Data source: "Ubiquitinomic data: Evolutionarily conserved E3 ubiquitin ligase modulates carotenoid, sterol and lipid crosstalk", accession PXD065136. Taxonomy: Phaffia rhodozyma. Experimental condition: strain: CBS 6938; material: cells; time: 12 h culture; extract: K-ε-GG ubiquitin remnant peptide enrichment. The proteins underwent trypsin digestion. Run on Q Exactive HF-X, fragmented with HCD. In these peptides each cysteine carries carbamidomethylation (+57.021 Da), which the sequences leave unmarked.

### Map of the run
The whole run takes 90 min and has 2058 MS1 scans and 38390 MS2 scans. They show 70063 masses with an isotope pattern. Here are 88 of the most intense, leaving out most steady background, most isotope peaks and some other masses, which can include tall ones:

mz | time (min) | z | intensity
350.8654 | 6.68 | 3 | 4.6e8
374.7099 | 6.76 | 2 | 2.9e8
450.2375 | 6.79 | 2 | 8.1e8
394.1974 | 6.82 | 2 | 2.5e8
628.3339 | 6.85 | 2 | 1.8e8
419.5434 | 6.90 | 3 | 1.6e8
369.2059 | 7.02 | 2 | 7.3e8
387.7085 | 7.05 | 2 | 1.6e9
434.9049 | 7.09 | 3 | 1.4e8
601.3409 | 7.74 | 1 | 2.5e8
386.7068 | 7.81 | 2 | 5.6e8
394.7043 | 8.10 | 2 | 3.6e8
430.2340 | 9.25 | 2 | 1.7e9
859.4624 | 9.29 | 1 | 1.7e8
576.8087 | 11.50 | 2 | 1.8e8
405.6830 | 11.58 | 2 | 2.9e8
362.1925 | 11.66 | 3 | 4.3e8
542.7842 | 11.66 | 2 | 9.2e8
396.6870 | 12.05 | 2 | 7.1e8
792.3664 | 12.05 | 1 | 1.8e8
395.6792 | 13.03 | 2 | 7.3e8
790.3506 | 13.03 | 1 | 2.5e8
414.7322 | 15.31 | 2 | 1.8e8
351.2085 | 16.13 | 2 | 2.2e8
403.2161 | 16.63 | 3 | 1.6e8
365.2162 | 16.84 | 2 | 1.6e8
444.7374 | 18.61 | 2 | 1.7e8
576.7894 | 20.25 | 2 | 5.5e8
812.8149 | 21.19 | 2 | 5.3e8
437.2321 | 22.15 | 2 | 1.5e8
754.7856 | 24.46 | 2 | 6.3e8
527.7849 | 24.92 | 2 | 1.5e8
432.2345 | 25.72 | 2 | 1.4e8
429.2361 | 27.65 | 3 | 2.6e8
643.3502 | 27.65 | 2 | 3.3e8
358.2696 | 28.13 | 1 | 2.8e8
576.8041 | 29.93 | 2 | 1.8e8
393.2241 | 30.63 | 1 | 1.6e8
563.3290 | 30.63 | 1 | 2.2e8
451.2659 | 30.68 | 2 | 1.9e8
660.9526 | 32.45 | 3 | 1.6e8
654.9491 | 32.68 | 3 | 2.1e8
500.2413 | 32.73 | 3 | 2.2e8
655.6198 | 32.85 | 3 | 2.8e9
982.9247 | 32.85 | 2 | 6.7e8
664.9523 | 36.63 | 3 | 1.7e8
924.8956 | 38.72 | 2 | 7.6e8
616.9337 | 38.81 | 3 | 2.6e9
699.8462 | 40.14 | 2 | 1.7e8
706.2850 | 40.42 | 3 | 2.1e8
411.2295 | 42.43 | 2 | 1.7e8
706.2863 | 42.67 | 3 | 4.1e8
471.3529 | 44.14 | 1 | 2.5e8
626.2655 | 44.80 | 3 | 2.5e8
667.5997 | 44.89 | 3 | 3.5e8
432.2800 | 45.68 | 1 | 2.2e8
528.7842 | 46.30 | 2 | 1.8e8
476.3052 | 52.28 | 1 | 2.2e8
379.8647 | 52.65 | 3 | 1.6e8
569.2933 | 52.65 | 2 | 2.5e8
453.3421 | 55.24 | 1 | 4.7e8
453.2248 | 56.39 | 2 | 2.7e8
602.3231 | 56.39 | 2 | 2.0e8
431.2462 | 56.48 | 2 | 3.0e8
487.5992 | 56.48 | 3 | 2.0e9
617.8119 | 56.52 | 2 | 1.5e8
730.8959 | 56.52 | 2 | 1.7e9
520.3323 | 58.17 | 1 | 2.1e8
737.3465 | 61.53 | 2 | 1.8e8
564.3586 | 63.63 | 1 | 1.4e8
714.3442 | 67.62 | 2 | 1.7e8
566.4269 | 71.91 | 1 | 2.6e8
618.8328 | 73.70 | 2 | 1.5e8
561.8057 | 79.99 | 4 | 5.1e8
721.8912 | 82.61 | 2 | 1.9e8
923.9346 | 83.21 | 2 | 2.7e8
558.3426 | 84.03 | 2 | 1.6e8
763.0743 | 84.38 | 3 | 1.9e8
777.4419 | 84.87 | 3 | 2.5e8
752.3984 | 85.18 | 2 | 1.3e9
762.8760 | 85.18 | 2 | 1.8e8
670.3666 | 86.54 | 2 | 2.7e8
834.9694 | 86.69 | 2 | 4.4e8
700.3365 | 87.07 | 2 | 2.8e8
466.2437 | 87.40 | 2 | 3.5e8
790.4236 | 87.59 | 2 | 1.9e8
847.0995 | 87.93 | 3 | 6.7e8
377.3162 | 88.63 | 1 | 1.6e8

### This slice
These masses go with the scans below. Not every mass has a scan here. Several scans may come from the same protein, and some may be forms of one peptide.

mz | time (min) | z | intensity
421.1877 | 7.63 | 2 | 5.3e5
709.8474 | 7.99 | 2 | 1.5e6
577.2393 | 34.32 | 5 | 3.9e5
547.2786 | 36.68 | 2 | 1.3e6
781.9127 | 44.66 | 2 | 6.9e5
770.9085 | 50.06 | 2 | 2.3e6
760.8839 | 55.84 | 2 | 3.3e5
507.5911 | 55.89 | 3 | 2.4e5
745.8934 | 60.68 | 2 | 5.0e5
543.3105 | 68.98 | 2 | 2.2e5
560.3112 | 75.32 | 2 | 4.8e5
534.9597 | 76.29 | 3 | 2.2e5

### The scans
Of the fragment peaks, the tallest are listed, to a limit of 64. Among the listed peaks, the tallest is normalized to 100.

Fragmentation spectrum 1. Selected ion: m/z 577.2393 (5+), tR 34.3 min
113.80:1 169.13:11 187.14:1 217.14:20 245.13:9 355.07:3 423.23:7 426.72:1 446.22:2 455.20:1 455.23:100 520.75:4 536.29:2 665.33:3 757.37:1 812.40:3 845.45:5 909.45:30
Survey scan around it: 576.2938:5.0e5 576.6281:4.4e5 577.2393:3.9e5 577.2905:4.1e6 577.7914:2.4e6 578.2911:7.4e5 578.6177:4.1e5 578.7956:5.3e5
Interpretation: unknown

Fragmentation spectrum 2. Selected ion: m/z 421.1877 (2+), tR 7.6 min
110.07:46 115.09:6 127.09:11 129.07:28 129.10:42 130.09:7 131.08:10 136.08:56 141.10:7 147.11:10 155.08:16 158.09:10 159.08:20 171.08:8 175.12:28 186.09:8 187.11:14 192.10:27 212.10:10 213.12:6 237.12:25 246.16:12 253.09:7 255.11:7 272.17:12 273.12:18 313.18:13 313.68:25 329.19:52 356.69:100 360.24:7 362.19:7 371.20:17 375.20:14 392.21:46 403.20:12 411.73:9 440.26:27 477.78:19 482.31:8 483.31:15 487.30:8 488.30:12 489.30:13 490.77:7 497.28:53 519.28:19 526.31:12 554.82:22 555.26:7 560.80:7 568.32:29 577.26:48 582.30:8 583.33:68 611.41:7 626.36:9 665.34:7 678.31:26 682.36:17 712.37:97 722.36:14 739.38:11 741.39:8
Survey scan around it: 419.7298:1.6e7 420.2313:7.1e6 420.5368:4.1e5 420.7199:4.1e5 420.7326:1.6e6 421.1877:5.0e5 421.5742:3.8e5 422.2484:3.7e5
Interpretation: YTSDEAR
Estimated confidence: 99%
Source protein: Eukaryotic translation initiation factor 1a (A0A0F7SUJ6, Phaffia rhodozyma)
Annotated peaks:
110.07 46 unknown
115.09 6 unknown
127.09 11 unknown
129.07 28 unknown
129.10 42 unknown
130.09 7 unknown
131.08 10 unknown
136.08 56 immonium Y
141.10 7 unknown
147.11 10 unknown
155.08 16 unknown
158.09 10 y1-NH3
159.08 20 unknown
171.08 8 unknown
175.12 28 y1
186.09 8 unknown
187.11 14 unknown
192.10 27 unknown
212.10 10 unknown
213.12 6 unknown
237.12 25 a2
246.16 12 y2
253.09 7 unknown
255.11 7 unknown
272.17 12 unknown
273.12 18 unknown
313.18 13 unknown
313.68 25 unknown
329.19 52 unknown
356.69 100 unknown
360.24 7 unknown
362.19 7 unknown
371.20 17 unknown
375.20 14 y3
392.21 46 unknown
403.20 12 unknown
411.73 9 unknown
440.26 27 unknown
477.78 19 unknown
482.31 8 unknown
483.31 15 unknown
487.30 8 unknown
488.30 12 unknown
489.30 13 unknown
490.77 7 unknown
497.28 53 unknown
519.28 19 unknown
526.31 12 unknown
554.82 22 unknown
555.26 7 unknown
560.80 7 unknown
568.32 29 unknown
577.26 48 y5
582.30 8 unknown
583.33 68 unknown
611.41 7 unknown
626.36 9 unknown
665.34 7 unknown
678.31 26 y6
682.36 17 unknown
712.37 97 unknown
722.36 14 unknown
739.38 11 unknown
741.39 8 unknown

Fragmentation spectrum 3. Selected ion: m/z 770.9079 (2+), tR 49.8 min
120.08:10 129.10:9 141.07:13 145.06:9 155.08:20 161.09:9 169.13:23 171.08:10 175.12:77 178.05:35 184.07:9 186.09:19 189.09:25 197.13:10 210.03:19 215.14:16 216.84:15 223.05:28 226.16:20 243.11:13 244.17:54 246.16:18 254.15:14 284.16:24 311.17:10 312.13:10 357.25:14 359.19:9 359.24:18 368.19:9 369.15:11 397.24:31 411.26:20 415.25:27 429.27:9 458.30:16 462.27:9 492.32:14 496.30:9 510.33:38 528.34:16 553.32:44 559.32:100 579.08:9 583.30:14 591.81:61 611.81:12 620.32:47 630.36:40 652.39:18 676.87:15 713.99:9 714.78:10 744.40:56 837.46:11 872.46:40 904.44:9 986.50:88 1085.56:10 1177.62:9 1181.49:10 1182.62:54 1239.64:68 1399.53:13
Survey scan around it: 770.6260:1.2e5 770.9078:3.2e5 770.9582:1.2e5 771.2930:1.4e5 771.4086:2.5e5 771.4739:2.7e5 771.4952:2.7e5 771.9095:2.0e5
Interpretation: TSIGPVNQNAPSSLR
Estimated confidence: 99%
Source protein: RNA helicase (A0A0F7SFJ3, Phaffia rhodozyma)
Annotated peaks:
120.08 10 unknown
129.10 9 unknown
141.07 13 unknown
145.06 9 unknown
155.08 20 internal GP
161.09 9 a2
169.13 23 internal PV-CO
171.08 10 b2-H2O
175.12 77 y1
178.05 35 unknown
184.07 9 unknown
186.09 19 internal NA
189.09 25 b2
197.13 10 internal PV
210.03 19 unknown
215.14 16 unknown
216.84 15 unknown
223.05 28 unknown
226.16 20 unknown
243.11 13 internal NQ
244.17 54 unknown
246.16 18 unknown
254.15 14 internal GPV
284.16 24 b3-H2O
311.17 10 internal PVN
312.13 10 unknown
357.25 14 unknown
359.19 9 b4
359.24 18 unknown
368.19 9 internal GPVN
369.15 11 unknown
397.24 31 unknown
411.26 20 unknown
415.25 27 unknown
429.27 9 unknown
458.30 16 unknown
462.27 9 y4
492.32 14 unknown
496.30 9 unknown
510.33 38 unknown
528.34 16 unknown
553.32 44 unknown
559.32 100 y5
579.08 9 unknown
583.30 14 y11-NH3^2
591.81 61 y11^2
611.81 12 y12-NH3^2
620.32 47 y12^2
630.36 40 y6
652.39 18 unknown
676.87 15 y13^2
713.99 9 unknown
714.78 10 unknown
744.40 56 y7
837.46 11 unknown
872.46 40 y8
904.44 9 unknown
986.50 88 y9
1085.56 10 y10
1177.62 9 unknown
1181.49 10 unknown
1182.62 54 y11
1239.64 68 y12
1399.53 13 unknown

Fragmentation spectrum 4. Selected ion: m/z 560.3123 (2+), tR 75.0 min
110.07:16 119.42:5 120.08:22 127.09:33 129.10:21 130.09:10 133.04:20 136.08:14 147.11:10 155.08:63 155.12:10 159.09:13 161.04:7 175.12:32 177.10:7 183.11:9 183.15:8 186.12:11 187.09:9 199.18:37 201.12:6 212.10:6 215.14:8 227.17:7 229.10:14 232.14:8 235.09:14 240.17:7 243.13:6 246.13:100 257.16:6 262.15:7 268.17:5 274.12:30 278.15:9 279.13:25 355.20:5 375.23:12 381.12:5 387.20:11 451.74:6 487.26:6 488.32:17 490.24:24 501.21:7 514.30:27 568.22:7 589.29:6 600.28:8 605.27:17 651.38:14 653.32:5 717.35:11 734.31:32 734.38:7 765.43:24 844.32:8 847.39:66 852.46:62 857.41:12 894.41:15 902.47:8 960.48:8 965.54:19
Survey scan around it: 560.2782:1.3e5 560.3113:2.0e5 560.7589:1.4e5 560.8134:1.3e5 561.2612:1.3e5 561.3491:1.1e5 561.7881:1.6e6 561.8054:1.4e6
Interpretation: GPLSNYILSR
Estimated confidence: 99%
Source protein: RNA helicase (A0A0F7SFJ3, Phaffia rhodozyma)
Annotated peaks:
110.07 16 unknown
119.42 5 unknown
120.08 22 unknown
127.09 33 a2
129.10 21 unknown
130.09 10 unknown
133.04 20 unknown
136.08 14 immonium Y
147.11 10 unknown
155.08 63 b2
155.12 10 unknown
159.09 13 unknown
161.04 7 unknown
175.12 32 y1
177.10 7 unknown
183.11 9 unknown
183.15 8 unknown
186.12 11 unknown
187.09 9 unknown
199.18 37 unknown
201.12 6 unknown
212.10 6 unknown
215.14 8 unknown
227.17 7 unknown
229.10 14 unknown
232.14 8 unknown
235.09 14 unknown
240.17 7 a3
243.13 6 unknown
246.13 100 unknown
257.16 6 unknown
262.15 7 y2
268.17 5 b3
274.12 30 unknown
278.15 9 unknown
279.13 25 unknown
355.20 5 b4
375.23 12 y3
381.12 5 unknown
387.20 11 unknown
451.74 6 unknown
487.26 6 unknown
488.32 17 y4
490.24 24 unknown
501.21 7 unknown
514.30 27 unknown
568.22 7 unknown
589.29 6 unknown
600.28 8 unknown
605.27 17 unknown
651.38 14 y5
653.32 5 unknown
717.35 11 unknown
734.31 32 unknown
734.38 7 unknown
765.43 24 y6
844.32 8 unknown
847.39 66 unknown
852.46 62 y7
857.41 12 unknown
894.41 15 unknown
902.47 8 unknown
960.48 8 unknown
965.54 19 y8
Further peaks fit a co-eluting peptide: CLLEDWER, charge 2, m/z 560.76; its peaks: b2 274.12, b3 387.20, y3 490.24, y4 605.27, y5 734.31, y6 847.39, y7 960.48

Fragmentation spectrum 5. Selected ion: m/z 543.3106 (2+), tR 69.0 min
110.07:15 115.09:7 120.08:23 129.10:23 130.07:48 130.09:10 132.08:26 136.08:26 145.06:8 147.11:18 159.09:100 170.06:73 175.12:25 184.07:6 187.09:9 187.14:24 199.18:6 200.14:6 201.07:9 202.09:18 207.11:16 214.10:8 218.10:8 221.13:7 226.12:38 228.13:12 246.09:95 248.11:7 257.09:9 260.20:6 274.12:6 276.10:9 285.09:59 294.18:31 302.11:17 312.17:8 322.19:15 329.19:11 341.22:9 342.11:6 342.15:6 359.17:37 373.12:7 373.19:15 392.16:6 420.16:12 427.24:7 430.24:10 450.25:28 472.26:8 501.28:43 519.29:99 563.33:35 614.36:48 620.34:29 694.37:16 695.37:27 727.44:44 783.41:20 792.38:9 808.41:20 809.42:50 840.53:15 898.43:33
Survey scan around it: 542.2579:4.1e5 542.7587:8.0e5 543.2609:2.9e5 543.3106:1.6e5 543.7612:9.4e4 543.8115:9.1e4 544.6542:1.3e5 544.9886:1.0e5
Interpretation: MNILIATPGR
Estimated confidence: 99%
Source protein: ATP-dependent RNA helicase (A0A0F7STA2, Phaffia rhodozyma)
Annotated peaks:
110.07 15 unknown
115.09 7 unknown
120.08 23 unknown
129.10 23 unknown
130.07 48 unknown
130.09 10 unknown
132.08 26 unknown
136.08 26 unknown
145.06 8 unknown
147.11 18 unknown
159.09 100 unknown
170.06 73 unknown
175.12 25 y1
184.07 6 unknown
187.09 9 unknown
187.14 24 unknown
199.18 6 unknown
200.14 6 unknown
201.07 9 unknown
202.09 18 unknown
207.11 16 unknown
214.10 8 unknown
218.10 8 a2
221.13 7 unknown
226.12 38 unknown
228.13 12 unknown
246.09 95 b2
248.11 7 unknown
257.09 9 unknown
260.20 6 unknown
274.12 6 unknown
276.10 9 unknown
285.09 59 unknown
294.18 31 unknown
302.11 17 unknown
312.17 8 y3-NH3
322.19 15 unknown
329.19 11 y3
341.22 9 internal NIL
342.11 6 unknown
342.15 6 b3-NH3
359.17 37 b3
373.12 7 unknown
373.19 15 unknown
392.16 6 unknown
420.16 12 unknown
427.24 7 unknown
430.24 10 y4
450.25 28 unknown
472.26 8 b4
501.28 43 y5
519.29 99 unknown
563.33 35 unknown
614.36 48 y6
620.34 29 unknown
694.37 16 unknown
695.37 27 unknown
727.44 44 y7
783.41 20 unknown
792.38 9 unknown
808.41 20 unknown
809.42 50 unknown
840.53 15 y8
898.43 33 unknown
Further peaks fit a co-eluting peptide: SGMNMIQFR, charge 2, m/z 542.26; its peaks: b2 145.06, b3 276.10, y2 322.19, y3 450.25, y4 563.33, y5 694.37, y6 808.41

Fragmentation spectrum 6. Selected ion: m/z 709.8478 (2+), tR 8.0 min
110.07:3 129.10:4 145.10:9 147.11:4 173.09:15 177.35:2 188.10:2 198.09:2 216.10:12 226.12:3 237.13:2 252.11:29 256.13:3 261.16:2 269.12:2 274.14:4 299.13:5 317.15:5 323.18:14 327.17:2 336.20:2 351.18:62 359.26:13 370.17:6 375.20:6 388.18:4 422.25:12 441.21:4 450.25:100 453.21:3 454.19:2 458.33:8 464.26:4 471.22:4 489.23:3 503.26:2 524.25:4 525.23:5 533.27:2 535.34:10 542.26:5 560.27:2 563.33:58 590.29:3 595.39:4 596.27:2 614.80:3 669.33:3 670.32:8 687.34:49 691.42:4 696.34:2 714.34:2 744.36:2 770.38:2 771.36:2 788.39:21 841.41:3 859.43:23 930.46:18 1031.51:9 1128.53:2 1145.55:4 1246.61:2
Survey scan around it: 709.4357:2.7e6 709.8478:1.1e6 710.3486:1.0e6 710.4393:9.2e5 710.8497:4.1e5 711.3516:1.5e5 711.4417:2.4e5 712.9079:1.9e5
Interpretation: TATNTAATPSQNNK
Estimated confidence: 99%
Source protein: RNA helicase (A0A0F7SFJ3, Phaffia rhodozyma)
Annotated peaks:
110.07 3 unknown
129.10 4 y1-H2O
145.10 9 a2
147.11 4 y1
173.09 15 b2
177.35 2 unknown
188.10 2 unknown
198.09 2 unknown
216.10 12 unknown
226.12 3 unknown
237.13 2 unknown
252.11 29 unknown
256.13 3 b3-H2O
261.16 2 y2
269.12 2 unknown
274.14 4 b3
299.13 5 internal TNT-H2O
317.15 5 internal TNT
323.18 14 unknown
327.17 2 unknown
336.20 2 unknown
351.18 62 unknown
359.26 13 unknown
370.17 6 b4-H2O
375.20 6 y3
388.18 4 b4
422.25 12 unknown
441.21 4 unknown
450.25 100 unknown
453.21 3 unknown
454.19 2 unknown
458.33 8 unknown
464.26 4 unknown
471.22 4 b5-H2O
489.23 3 b5
503.26 2 y4
524.25 4 unknown
525.23 5 unknown
533.27 2 unknown
535.34 10 unknown
542.26 5 b6-H2O
560.27 2 b6
563.33 58 unknown
590.29 3 y5
595.39 4 unknown
596.27 2 unknown
614.80 3 y12-H2O^2
669.33 3 y6-H2O
670.32 8 y6-NH3
687.34 49 y6
691.42 4 unknown
696.34 2 unknown
714.34 2 b8-H2O
744.36 2 unknown
770.38 2 y7-H2O
771.36 2 y7-NH3
788.39 21 y7
841.41 3 y8-H2O
859.43 23 y8
930.46 18 y9
1031.51 9 y10
1128.53 2 y11-NH3
1145.55 4 y11
1246.61 2 y12

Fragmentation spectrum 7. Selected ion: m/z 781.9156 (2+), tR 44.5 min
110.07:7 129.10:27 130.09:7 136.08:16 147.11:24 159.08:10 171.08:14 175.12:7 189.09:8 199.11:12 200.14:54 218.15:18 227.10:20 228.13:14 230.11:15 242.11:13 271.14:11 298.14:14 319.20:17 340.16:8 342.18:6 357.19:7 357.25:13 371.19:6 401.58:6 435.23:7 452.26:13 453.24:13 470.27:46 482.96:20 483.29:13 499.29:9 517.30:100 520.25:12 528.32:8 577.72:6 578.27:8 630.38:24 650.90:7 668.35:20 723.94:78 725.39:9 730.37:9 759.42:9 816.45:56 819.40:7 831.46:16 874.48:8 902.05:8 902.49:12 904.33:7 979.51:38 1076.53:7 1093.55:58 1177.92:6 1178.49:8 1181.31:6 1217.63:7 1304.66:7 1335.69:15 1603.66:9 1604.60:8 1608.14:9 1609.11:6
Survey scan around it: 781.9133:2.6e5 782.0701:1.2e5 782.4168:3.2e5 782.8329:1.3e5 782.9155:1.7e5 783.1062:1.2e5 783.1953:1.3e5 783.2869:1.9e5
Interpretation: NLK(gg)NYGELPTTAK
Estimated confidence: 99%
Source protein: Eukaryotic translation initiation factor 1a (A0A0F7SUJ6, Phaffia rhodozyma)
Annotated peaks:
110.07 7 unknown
129.10 27 y1-H2O
130.09 7 y1-NH3
136.08 16 immonium Y
147.11 24 y1
159.08 10 unknown
171.08 14 unknown
175.12 7 unknown
189.09 8 unknown
199.11 12 internal PT
200.14 54 a2
218.15 18 y2
227.10 20 unknown
228.13 14 b2
230.11 15 unknown
242.11 13 unknown
271.14 11 unknown
298.14 14 unknown
319.20 17 y3
340.16 8 unknown
342.18 6 unknown
357.19 7 internal K(gg)N
357.25 13 unknown
371.19 6 internal PTTA
401.58 6 unknown
435.23 7 unknown
452.26 13 b3-H2O
453.24 13 b3-NH3
470.27 46 b3
482.96 20 unknown
483.29 13 unknown
499.29 9 y5-H2O
517.30 100 y5
520.25 12 internal K(gg)NY
528.32 8 unknown
577.72 6 unknown
578.27 8 unknown
630.38 24 y6
650.90 7 unknown
668.35 20 y11^2
723.94 78 unknown
725.39 9 unknown
730.37 9 unknown
759.42 9 y7
816.45 56 y8
819.40 7 unknown
831.46 16 unknown
874.48 8 unknown
902.05 8 unknown
902.49 12 unknown
904.33 7 unknown
979.51 38 y9
1076.53 7 y10-NH3
1093.55 58 y10
1177.92 6 unknown
1178.49 8 unknown
1181.31 6 unknown
1217.63 7 unknown
1304.66 7 unknown
1335.69 15 y11
1603.66 9 unknown
1604.60 8 unknown
1608.14 9 unknown
1609.11 6 unknown

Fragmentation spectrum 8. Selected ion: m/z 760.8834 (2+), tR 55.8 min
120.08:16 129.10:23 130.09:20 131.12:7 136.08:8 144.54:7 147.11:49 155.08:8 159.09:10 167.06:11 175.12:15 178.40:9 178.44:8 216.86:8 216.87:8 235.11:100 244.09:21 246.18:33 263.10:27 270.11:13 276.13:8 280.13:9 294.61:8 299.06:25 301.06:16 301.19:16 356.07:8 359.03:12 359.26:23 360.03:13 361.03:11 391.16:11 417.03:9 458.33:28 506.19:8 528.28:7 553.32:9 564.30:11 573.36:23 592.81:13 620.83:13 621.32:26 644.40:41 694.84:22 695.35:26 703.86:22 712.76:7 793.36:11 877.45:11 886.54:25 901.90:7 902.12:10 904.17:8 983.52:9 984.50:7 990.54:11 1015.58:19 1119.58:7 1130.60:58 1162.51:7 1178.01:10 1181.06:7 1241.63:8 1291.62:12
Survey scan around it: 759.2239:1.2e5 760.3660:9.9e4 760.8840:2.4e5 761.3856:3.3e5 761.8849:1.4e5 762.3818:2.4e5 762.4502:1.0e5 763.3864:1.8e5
Interpretation: DFQDEK(gg)ADVLVK
Estimated confidence: 99%
Source protein: Eukaryotic translation initiation factor 1a (A0A0F7SUJ6, Phaffia rhodozyma)
Annotated peaks:
120.08 16 immonium F
129.10 23 y1-H2O
130.09 20 y1-NH3
131.12 7 unknown
136.08 8 unknown
144.54 7 unknown
147.11 49 y1
155.08 8 unknown
159.09 10 unknown
167.06 11 unknown
175.12 15 unknown
178.40 9 unknown
178.44 8 unknown
216.86 8 unknown
216.87 8 unknown
235.11 100 a2
244.09 21 internal QD
246.18 33 y2
263.10 27 b2
270.11 13 unknown
276.13 8 internal FQ
280.13 9 unknown
294.61 8 unknown
299.06 25 unknown
301.06 16 unknown
301.19 16 unknown
356.07 8 unknown
359.03 12 unknown
359.26 23 y3
360.03 13 unknown
361.03 11 unknown
391.16 11 b3
417.03 9 unknown
458.33 28 y4
506.19 8 b4
528.28 7 internal K(gg)ADV
553.32 9 unknown
564.30 11 unknown
573.36 23 y5
592.81 13 unknown
620.83 13 y10-H2O^2
621.32 26 y10-NH3^2
644.40 41 y6
694.84 22 unknown
695.35 26 unknown
703.86 22 unknown
712.76 7 unknown
793.36 11 unknown
877.45 11 unknown
886.54 25 y7
901.90 7 unknown
902.12 10 unknown
904.17 8 unknown
983.52 9 unknown
984.50 7 unknown
990.54 11 unknown
1015.58 19 y8
1119.58 7 unknown
1130.60 58 y9
1162.51 7 b9
1178.01 10 unknown
1181.06 7 unknown
1241.63 8 y10-NH3
1291.62 12 unknown

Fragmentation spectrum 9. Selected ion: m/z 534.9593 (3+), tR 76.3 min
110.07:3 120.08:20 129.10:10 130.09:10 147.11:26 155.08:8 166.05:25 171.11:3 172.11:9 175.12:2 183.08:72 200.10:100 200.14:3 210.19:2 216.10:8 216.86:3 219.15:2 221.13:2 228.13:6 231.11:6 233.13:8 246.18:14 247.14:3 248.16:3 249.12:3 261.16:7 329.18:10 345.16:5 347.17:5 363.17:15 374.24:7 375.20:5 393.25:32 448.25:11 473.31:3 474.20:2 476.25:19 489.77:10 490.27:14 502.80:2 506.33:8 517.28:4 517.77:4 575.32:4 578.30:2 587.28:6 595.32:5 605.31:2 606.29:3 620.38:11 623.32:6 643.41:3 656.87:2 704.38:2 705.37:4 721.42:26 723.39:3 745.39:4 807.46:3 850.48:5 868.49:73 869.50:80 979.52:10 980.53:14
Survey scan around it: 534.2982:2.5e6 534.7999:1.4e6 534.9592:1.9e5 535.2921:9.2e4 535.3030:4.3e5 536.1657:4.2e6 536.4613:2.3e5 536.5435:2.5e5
Interpretation: IGPYHSFSAGLVIGGK
Estimated confidence: 90%
Source protein: ATP-dependent RNA helicase (A0A0F7STA2, Phaffia rhodozyma)
Annotated peaks:
110.07 3 immonium H
120.08 20 immonium F
129.10 10 y1-H2O
130.09 10 y1-NH3
147.11 26 y1
155.08 8 unknown
166.05 25 unknown
171.11 3 b2
172.11 9 unknown
175.12 2 unknown
183.08 72 unknown
200.10 100 unknown
200.14 3 unknown
210.19 2 unknown
216.10 8 unknown
216.86 3 unknown
219.15 2 unknown
221.13 2 unknown
228.13 6 unknown
231.11 6 unknown
233.13 8 unknown
246.18 14 unknown
247.14 3 unknown
248.16 3 unknown
249.12 3 unknown
261.16 7 y3
329.18 10 unknown
345.16 5 unknown
347.17 5 unknown
363.17 15 unknown
374.24 7 y4
375.20 5 unknown
393.25 32 unknown
448.25 11 unknown
473.31 3 y5
474.20 2 unknown
476.25 19 unknown
489.77 10 unknown
490.27 14 unknown
502.80 2 unknown
506.33 8 unknown
517.28 4 unknown
517.77 4 unknown
575.32 4 unknown
578.30 2 unknown
587.28 6 unknown
595.32 5 unknown
605.31 2 unknown
606.29 3 unknown
620.38 11 unknown
623.32 6 unknown
643.41 3 y7
656.87 2 unknown
704.38 2 unknown
705.37 4 unknown
721.42 26 unknown
723.39 3 unknown
745.39 4 y15^2
807.46 3 unknown
850.48 5 unknown
868.49 73 unknown
869.50 80 unknown
979.52 10 unknown
980.53 14 unknown

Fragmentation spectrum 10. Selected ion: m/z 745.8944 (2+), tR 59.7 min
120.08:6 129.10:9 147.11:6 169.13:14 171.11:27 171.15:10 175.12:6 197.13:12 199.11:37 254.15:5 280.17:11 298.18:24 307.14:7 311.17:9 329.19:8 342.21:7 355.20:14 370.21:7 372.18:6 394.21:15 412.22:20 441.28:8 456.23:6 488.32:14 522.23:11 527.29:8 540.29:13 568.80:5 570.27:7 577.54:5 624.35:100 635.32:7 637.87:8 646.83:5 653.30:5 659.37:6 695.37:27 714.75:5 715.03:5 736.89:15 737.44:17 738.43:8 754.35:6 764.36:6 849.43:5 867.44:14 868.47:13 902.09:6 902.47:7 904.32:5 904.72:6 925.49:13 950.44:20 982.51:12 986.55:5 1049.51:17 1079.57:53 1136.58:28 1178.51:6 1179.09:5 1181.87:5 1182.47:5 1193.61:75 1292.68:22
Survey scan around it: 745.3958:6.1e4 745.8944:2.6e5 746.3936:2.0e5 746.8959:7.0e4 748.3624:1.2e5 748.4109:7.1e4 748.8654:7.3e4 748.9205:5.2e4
Interpretation: TPVGGPGGMLPPTGPR
Estimated confidence: 99%
Source protein: RNA helicase (A0A0F7SFJ3, Phaffia rhodozyma)
Annotated peaks:
120.08 6 unknown
129.10 9 unknown
147.11 6 unknown
169.13 14 internal PV-CO
171.11 27 a2
171.15 10 unknown
175.12 6 y1
197.13 12 internal PV
199.11 37 b2
254.15 5 internal PVG
280.17 11 b3-H2O
298.18 24 b3
307.14 7 unknown
311.17 9 internal PVGG
329.19 8 y3
342.21 7 unknown
355.20 14 b4
370.21 7 unknown
372.18 6 unknown
394.21 15 b5-H2O
412.22 20 b5
441.28 8 unknown
456.23 6 internal PGGML
488.32 14 unknown
522.23 11 unknown
527.29 8 y5
540.29 13 y11^2
568.80 5 y12^2
570.27 7 unknown
577.54 5 unknown
624.35 100 y6
635.32 7 unknown
637.87 8 unknown
646.83 5 unknown
653.30 5 unknown
659.37 6 unknown
695.37 27 y15^2
714.75 5 unknown
715.03 5 unknown
736.89 15 parent-H2O^2
737.44 17 unknown
738.43 8 unknown
754.35 6 b9
764.36 6 unknown
849.43 5 b10-H2O
867.44 14 b10
868.47 13 y8
902.09 6 unknown
902.47 7 unknown
904.32 5 unknown
904.72 6 unknown
925.49 13 y9
950.44 20 unknown
982.51 12 y10
986.55 5 unknown
1049.51 17 unknown
1079.57 53 y11
1136.58 28 y12
1178.51 6 unknown
1179.09 5 unknown
1181.87 5 unknown
1182.47 5 unknown
1193.61 75 y13
1292.68 22 y14

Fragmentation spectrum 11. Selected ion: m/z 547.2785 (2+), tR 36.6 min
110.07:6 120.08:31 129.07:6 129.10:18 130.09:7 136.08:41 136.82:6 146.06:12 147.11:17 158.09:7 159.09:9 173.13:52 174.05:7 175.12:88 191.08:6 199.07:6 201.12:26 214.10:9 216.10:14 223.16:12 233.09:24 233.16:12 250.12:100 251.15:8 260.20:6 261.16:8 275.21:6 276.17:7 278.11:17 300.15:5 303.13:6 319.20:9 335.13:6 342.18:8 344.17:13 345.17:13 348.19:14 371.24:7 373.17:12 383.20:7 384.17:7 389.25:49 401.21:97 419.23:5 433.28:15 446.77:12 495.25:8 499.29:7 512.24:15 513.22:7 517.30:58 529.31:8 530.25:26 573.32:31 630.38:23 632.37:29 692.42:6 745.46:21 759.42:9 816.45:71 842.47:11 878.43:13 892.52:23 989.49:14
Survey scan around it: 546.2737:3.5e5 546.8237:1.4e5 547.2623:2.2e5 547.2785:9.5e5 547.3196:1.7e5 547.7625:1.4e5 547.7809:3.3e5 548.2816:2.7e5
Compared with scan 7, the neutral mass is about 469.27 Da lighter. Recurring here: scan 7's y1, y3, y5, y6, y7 and y8.
Interpretation: NYGELPTTAK
Estimated confidence: 99%
Source protein: Eukaryotic translation initiation factor 1a (A0A0F7SUJ6, Phaffia rhodozyma)
Annotated peaks:
110.07 6 unknown
120.08 31 unknown
129.07 6 unknown
129.10 18 y1-H2O
130.09 7 y1-NH3
136.08 41 immonium Y
136.82 6 unknown
146.06 12 unknown
147.11 17 y1
158.09 7 unknown
159.09 9 unknown
173.13 52 unknown
174.05 7 unknown
175.12 88 unknown
191.08 6 unknown
199.07 6 unknown
201.12 26 y2-NH3
214.10 9 unknown
216.10 14 unknown
223.16 12 unknown
233.09 24 unknown
233.16 12 unknown
250.12 100 a2
251.15 8 unknown
260.20 6 unknown
261.16 8 unknown
275.21 6 unknown
276.17 7 unknown
278.11 17 b2
300.15 5 internal GEL
303.13 6 unknown
319.20 9 y3
335.13 6 b3
342.18 8 unknown
344.17 13 unknown
345.17 13 unknown
348.19 14 unknown
371.24 7 unknown
373.17 12 unknown
383.20 7 unknown
384.17 7 unknown
389.25 49 unknown
401.21 97 unknown
419.23 5 unknown
433.28 15 unknown
446.77 12 unknown
495.25 8 unknown
499.29 7 y5-H2O
512.24 15 unknown
513.22 7 unknown
517.30 58 y5
529.31 8 unknown
530.25 26 unknown
573.32 31 unknown
630.38 23 y6
632.37 29 unknown
692.42 6 unknown
745.46 21 unknown
759.42 9 y7
816.45 71 y8
842.47 11 unknown
878.43 13 unknown
892.52 23 unknown
989.49 14 unknown

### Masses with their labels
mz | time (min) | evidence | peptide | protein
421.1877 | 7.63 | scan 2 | YTSDEAR | Eukaryotic translation initiation factor 1a (A0A0F7SUJ6)
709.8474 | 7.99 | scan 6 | TATNTAATPSQNNK | RNA helicase (A0A0F7SFJ3)
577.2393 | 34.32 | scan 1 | unknown | -
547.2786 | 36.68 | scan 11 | NYGELPTTAK | Eukaryotic translation initiation factor 1a (A0A0F7SUJ6)
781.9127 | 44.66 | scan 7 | NLK(gg)NYGELPTTAK | Eukaryotic translation initiation factor 1a (A0A0F7SUJ6)
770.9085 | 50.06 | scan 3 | TSIGPVNQNAPSSLR | RNA helicase (A0A0F7SFJ3)
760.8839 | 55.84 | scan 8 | DFQDEK(gg)ADVLVK | Eukaryotic translation initiation factor 1a (A0A0F7SUJ6)
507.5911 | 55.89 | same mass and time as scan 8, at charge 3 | DFQDEK(gg)ADVLVK | Eukaryotic translation initiation factor 1a (A0A0F7SUJ6)
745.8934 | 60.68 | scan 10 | TPVGGPGGMLPPTGPR | RNA helicase (A0A0F7SFJ3)
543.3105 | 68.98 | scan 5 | MNILIATPGR | ATP-dependent RNA helicase (A0A0F7STA2)
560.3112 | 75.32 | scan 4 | GPLSNYILSR | RNA helicase (A0A0F7SFJ3)
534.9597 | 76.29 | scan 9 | IGPYHSFSAGLVIGGK | ATP-dependent RNA helicase (A0A0F7STA2)

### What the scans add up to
- Scans 2, 7, 8 and 11: 4 peptides of Eukaryotic translation initiation factor 1a (A0A0F7SUJ6, Phaffia rhodozyma). These scans cover residues 83-114 of its 141 residues.
- Scans 3, 4, 6 and 10: 4 peptides of RNA helicase (A0A0F7SFJ3, Phaffia rhodozyma). These scans cover residues 349-358, 1361-1375, 1460-1473 and 1608-1623 of its 1631 residues.
- Scans 5 and 9: 2 peptides of ATP-dependent RNA helicase (A0A0F7STA2, Phaffia rhodozyma). These scans cover residues 159-174 and 186-195 of its 786 residues.